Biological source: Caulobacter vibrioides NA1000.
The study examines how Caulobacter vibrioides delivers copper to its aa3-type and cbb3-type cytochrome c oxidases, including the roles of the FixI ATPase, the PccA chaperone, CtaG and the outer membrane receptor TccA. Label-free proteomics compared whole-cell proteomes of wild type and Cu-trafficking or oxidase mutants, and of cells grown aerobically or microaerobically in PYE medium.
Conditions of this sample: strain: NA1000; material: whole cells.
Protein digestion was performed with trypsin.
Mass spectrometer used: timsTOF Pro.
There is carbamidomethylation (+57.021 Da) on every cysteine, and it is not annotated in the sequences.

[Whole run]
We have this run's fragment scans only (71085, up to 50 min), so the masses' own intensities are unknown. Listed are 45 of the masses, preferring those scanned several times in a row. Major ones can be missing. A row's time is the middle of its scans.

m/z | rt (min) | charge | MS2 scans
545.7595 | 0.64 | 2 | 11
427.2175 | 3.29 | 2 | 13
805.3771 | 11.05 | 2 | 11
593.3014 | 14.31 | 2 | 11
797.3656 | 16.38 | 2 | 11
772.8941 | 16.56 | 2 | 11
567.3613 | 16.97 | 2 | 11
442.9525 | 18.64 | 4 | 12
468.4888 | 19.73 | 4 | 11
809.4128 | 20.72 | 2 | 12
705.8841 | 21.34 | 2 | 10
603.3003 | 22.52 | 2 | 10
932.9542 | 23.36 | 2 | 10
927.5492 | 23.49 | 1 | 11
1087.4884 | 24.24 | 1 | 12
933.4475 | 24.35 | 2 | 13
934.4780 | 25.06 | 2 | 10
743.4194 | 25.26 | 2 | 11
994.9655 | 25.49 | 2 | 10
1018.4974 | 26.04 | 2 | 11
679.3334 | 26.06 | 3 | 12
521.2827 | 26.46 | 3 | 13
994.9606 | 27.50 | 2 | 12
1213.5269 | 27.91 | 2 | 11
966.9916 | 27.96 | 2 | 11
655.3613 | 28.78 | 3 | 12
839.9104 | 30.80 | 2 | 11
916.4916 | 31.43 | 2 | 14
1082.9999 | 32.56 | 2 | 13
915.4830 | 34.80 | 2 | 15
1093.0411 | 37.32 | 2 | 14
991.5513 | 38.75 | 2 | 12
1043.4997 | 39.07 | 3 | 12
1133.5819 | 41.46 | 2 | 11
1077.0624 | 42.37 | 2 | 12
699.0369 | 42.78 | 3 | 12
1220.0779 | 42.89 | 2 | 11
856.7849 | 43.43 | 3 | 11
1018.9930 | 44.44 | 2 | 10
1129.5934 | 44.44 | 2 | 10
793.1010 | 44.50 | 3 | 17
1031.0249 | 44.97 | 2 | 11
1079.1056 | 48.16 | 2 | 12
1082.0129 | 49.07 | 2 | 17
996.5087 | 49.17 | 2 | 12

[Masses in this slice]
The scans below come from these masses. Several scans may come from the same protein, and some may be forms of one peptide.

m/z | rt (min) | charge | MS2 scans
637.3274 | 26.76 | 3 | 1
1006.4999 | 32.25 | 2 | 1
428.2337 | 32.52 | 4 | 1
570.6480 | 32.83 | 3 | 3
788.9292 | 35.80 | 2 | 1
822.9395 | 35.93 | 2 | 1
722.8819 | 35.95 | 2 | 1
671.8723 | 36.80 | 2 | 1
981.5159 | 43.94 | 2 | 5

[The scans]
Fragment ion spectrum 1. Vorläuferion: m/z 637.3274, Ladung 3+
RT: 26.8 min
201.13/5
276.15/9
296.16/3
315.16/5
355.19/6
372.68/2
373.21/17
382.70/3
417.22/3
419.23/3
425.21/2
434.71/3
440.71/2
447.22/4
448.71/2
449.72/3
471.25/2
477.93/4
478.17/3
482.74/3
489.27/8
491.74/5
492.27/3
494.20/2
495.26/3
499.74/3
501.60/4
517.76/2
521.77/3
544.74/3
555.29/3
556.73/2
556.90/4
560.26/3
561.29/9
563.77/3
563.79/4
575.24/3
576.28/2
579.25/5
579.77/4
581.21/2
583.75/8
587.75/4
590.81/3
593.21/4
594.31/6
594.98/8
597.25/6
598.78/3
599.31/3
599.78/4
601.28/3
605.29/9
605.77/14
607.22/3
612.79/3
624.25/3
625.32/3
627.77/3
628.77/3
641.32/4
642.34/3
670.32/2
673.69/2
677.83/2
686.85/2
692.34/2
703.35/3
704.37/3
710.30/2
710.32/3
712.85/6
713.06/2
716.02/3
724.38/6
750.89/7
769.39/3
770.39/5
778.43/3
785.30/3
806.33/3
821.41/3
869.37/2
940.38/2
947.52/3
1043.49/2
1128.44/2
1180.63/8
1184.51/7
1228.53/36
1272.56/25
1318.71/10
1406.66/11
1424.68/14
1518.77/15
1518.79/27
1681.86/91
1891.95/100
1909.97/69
Peaks accounted for:
mz,ion
201.13,a2
276.15,y2
355.19,y3-H2O
373.21,y3
482.74,b8-H2O²⁺
491.74,b8²⁺
594.31,y15³⁺
612.79,b10²⁺
712.85,b12²⁺
724.38,y12²⁺
750.89,y13-H2O²⁺
769.39,b13²⁺
1318.71,y11
1406.66,b12-H2O
1424.68,b12
1518.79,y13
1681.86,y14
1909.97,precursor
Matches:
#1 EVYAEHRPELEAIPEK	0.99
Protein: Carbonic anhydrase (CCNA_03684, A0A0H3CC78)

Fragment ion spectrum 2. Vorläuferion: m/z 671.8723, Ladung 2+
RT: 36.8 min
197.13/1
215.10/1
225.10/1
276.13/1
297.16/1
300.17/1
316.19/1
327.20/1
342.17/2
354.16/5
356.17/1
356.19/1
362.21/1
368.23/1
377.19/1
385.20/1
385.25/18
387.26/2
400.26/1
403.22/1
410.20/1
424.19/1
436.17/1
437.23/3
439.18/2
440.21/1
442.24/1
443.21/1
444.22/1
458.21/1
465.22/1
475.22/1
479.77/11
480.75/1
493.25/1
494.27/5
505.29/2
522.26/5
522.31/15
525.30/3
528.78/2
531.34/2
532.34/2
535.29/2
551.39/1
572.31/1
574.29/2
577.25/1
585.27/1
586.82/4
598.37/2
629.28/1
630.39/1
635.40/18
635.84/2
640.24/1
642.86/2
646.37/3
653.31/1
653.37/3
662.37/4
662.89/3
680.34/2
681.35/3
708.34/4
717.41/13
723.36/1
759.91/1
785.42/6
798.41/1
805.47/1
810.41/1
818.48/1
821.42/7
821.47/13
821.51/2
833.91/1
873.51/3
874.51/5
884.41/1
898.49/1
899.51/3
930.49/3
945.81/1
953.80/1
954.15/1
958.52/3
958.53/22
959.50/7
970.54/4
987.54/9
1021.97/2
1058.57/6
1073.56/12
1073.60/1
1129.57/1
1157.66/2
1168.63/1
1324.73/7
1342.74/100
Peaks accounted for:
mz,ion
368.23,y3-NH3
385.20,b4
385.25,y3
479.77,y7²⁺
494.27,a5
505.29,y4-NH3
522.26,b5
522.31,y4
574.29,internal HWLH
635.40,y5
708.34,b6
821.42,b7
821.47,y6
958.53,y7
1073.56,y8
1168.63,b10
1342.74,precursor
Matches:
#1 GLVDHWLHPIR	0.99
Protein: Carbonic anhydrase (CCNA_03684, A0A0H3CC78)

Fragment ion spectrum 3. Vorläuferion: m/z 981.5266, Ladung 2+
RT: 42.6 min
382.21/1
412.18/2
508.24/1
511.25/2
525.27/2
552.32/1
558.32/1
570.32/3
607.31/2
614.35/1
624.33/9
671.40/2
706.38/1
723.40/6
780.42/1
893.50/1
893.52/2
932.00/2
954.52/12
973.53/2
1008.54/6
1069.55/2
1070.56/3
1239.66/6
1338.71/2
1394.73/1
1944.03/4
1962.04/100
Peaks accounted for:
mz,ion
382.21,b4
412.18,internal PANE
511.25,b5
525.27,internal PANEI
558.32,y4
607.31,b6-NH3
624.33,b6
671.40,y5
706.38,b7-NH3
723.40,b7
780.42,b8
893.52,b9
932.00,y17²⁺
954.52,y8
1008.54,b10
1069.55,y9
1239.66,y11
1338.71,y12
1962.04,precursor
Matches:
#1 VPANEIVGLDPGELFVHR	0.99
Protein: Carbonic anhydrase (CCNA_03684, A0A0H3CC78)

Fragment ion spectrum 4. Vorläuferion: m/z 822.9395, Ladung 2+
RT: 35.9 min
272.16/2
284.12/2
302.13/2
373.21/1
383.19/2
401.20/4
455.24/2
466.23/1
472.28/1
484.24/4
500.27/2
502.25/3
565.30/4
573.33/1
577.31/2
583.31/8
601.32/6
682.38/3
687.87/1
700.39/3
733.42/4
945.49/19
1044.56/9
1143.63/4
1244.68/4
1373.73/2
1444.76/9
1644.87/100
Peaks accounted for:
mz,ion
272.16,b3
284.12,internal AET-H2O
302.13,internal AET
373.21,a4
383.19,b4-H2O
401.20,b4
484.24,b5-H2O
502.25,b5
573.33,a6
577.31,y4
583.31,b11²⁺
601.32,b6
682.38,b7-H2O
700.39,b7
733.42,y5
945.49,y7
1044.56,y8
1143.63,y9
1244.68,y10
1373.73,y11
1444.76,y12
1644.87,precursor
Matches:
#1 TVAETVVPDRPFWK	0.99
Protein: Carbonic anhydrase (CCNA_03684, A0A0H3CC78)

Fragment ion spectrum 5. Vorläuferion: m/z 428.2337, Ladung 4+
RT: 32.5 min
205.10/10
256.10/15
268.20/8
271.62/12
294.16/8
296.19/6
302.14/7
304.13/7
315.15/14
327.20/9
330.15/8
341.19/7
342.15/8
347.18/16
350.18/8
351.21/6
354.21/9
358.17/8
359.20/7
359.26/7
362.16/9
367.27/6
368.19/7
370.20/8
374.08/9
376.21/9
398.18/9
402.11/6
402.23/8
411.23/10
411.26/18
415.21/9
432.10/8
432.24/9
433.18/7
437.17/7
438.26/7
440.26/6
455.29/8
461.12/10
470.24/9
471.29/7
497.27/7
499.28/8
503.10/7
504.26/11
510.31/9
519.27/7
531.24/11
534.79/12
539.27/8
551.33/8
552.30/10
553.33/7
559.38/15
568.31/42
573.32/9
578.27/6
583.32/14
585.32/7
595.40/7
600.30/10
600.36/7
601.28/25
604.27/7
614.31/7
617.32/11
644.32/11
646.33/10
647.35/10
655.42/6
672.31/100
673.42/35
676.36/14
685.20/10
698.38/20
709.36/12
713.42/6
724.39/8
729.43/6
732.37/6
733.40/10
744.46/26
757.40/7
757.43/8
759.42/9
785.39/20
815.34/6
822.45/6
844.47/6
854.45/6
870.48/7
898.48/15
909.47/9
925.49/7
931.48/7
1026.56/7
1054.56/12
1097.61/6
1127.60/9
Peaks accounted for:
mz,ion
341.19,y3
440.26,y4
568.31,y5
573.32,y10-NH3²⁺
647.35,y11²⁺
676.36,b12-H2O²⁺
724.39,y13-H2O²⁺
733.40,y13²⁺
Matches:
#1 LMATMRPDLIQVHGK	0.90
Protein: N-(5'-phosphoribosyl)anthranilate isomerase (trpF, P12289)

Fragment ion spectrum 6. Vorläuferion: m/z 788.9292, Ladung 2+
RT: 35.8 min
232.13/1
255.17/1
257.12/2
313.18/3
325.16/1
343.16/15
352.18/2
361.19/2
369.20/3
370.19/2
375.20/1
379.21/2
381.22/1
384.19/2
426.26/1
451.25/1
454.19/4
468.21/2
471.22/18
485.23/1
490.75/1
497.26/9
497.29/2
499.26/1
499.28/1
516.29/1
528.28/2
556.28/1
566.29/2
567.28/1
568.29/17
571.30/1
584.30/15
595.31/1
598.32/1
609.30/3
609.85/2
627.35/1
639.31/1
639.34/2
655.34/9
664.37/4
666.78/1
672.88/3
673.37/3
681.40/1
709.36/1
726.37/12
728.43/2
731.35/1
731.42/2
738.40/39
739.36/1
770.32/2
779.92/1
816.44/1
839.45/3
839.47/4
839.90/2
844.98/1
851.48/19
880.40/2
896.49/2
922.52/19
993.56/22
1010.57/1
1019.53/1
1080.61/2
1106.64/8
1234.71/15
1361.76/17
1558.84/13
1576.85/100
Peaks accounted for:
mz,ion
257.12,internal QQ
325.16,b3-H2O
343.16,b3
361.19,y7-NH3²⁺
369.20,y3
454.19,b4-NH3
471.22,b4
497.26,y4
497.29,y10²⁺
566.29,b5-H2O
567.28,b5-NH3
568.29,y5
584.30,b5
627.35,a6
655.34,b6
664.37,y6-NH3
673.37,b13²⁺
709.36,b7-NH3
726.37,b7
731.42,y14²⁺
738.40,y7
779.92,precursor-H2O²⁺
839.47,b8
851.48,y8
896.49,b9
922.52,y9
993.56,y10
1080.61,b11
1106.64,y11
1234.71,y12
1576.85,precursor
Matches:
#1 DVQQLAALGLAQHGR	0.99
Protein: Uncharacterized protein (CCNA_01458, A0A0H3C6M1)

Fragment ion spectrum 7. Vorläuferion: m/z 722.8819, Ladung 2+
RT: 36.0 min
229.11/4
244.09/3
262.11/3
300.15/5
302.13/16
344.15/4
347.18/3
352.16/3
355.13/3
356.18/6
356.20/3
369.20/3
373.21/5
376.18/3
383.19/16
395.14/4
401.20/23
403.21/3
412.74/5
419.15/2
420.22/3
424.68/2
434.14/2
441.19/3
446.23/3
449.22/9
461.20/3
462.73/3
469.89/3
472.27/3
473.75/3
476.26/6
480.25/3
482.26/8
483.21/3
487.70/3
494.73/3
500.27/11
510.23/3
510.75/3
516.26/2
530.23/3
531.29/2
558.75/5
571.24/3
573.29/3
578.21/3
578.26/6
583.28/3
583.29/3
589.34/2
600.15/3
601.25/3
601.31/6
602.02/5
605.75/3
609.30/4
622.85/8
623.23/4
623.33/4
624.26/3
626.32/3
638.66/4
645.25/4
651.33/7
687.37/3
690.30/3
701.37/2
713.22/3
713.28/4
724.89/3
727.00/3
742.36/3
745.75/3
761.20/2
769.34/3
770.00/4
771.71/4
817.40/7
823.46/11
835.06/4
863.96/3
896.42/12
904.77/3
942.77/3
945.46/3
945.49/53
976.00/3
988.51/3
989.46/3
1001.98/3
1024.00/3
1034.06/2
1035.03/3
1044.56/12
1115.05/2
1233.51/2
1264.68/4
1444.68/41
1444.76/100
Relative to scan 4, this peptide measures about 200.12 Da lighter. Recurring here: that scan's y7 and y8. Moved by the same mass: scan 4's b5 to 302.13 (b3 here), b6 to 401.20 (b4 here), b7 to 500.27 (b5 here).
Peaks accounted for:
mz,ion
302.13,b3
373.21,a4
383.19,b4-H2O
401.20,b4
472.27,a5
480.25,y3
482.26,b5-H2O
500.27,b5
516.26,internal DRPF
622.85,y10²⁺
687.37,y11²⁺
945.49,y7
1044.56,y8
1444.76,precursor
Matches:
#1 AETVVPDRPFWK	0.98
Protein: Carbonic anhydrase (CCNA_03684, A0A0H3CC78)

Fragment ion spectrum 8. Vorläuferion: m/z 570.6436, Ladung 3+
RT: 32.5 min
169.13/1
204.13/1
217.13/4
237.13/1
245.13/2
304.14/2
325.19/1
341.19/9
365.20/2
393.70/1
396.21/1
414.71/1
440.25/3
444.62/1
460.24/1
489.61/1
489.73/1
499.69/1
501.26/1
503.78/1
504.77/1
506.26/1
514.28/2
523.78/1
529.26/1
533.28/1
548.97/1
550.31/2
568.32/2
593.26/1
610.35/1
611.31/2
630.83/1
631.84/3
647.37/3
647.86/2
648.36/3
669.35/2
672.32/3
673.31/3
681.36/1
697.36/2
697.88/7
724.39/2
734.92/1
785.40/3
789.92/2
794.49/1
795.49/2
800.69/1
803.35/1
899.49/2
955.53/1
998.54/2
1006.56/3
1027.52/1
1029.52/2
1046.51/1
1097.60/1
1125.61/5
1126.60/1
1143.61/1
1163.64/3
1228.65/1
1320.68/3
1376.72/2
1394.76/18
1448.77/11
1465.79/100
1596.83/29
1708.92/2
The same neutral mass as scan 5, in a different charge state and at about the same time. The peaks in common include that scan's y3, y4, y5 and y11²⁺.
Peaks accounted for:
mz,ion
204.13,y2
217.13,a2
237.13,internal VH
245.13,b2
341.19,y3
440.25,y4
460.24,internal ATMR
503.78,y9²⁺
506.26,b9-H2O²⁺
568.32,y5
647.37,y11²⁺
697.88,y12²⁺
724.39,y13-H2O²⁺
789.92,y14-H2O²⁺
794.49,y7
1006.56,y9
1029.52,b9
1394.76,y12
1448.77,y13-NH3
1465.79,y13
1596.83,y14
Matches:
#1 LMATMRPDLIQVHGK	0.99
Protein: N-(5'-phosphoribosyl)anthranilate isomerase (trpF, P12289)

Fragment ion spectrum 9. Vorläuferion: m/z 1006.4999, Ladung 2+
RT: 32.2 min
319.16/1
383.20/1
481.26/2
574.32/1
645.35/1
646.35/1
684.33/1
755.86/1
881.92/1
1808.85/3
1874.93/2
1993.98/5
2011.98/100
Peaks accounted for:
mz,ion
319.16,y3
481.26,b4
574.32,y6
645.35,y7
684.33,b13²⁺
1808.85,b18
1874.93,y19
2011.98,precursor
Matches:
#1 HIMVVGHYGCGGVAAAIDGK	0.90
Protein: Carbonic anhydrase (CCNA_03684, A0A0H3CC78)

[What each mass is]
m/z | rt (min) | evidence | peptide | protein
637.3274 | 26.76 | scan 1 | EVYAEHRPELEAIPEK | Carbonic anhydrase (A0A0H3CC78)
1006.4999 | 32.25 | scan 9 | HIMVVGHYGCGGVAAAIDGK | Carbonic anhydrase (A0A0H3CC78)
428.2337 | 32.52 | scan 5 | LMATMRPDLIQVHGK | trpF
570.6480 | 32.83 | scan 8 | LMATMRPDLIQVHGK | trpF
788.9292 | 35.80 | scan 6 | DVQQLAALGLAQHGR | Uncharacterized protein (A0A0H3C6M1)
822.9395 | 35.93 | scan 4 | TVAETVVPDRPFWK | Carbonic anhydrase (A0A0H3CC78)
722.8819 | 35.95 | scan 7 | AETVVPDRPFWK | Carbonic anhydrase (A0A0H3CC78)
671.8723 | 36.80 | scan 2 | GLVDHWLHPIR | Carbonic anhydrase (A0A0H3CC78)
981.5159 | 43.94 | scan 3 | VPANEIVGLDPGELFVHR | Carbonic anhydrase (A0A0H3CC78)

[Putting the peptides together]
- Scans 1, 2, 3, 4, 7 and 9: 6 peptides of Carbonic anhydrase (CCNA_03684, A0A0H3CC78). These scans cover residues 45-62, 90-109, 112-138 and 203-216 of its 222 residues.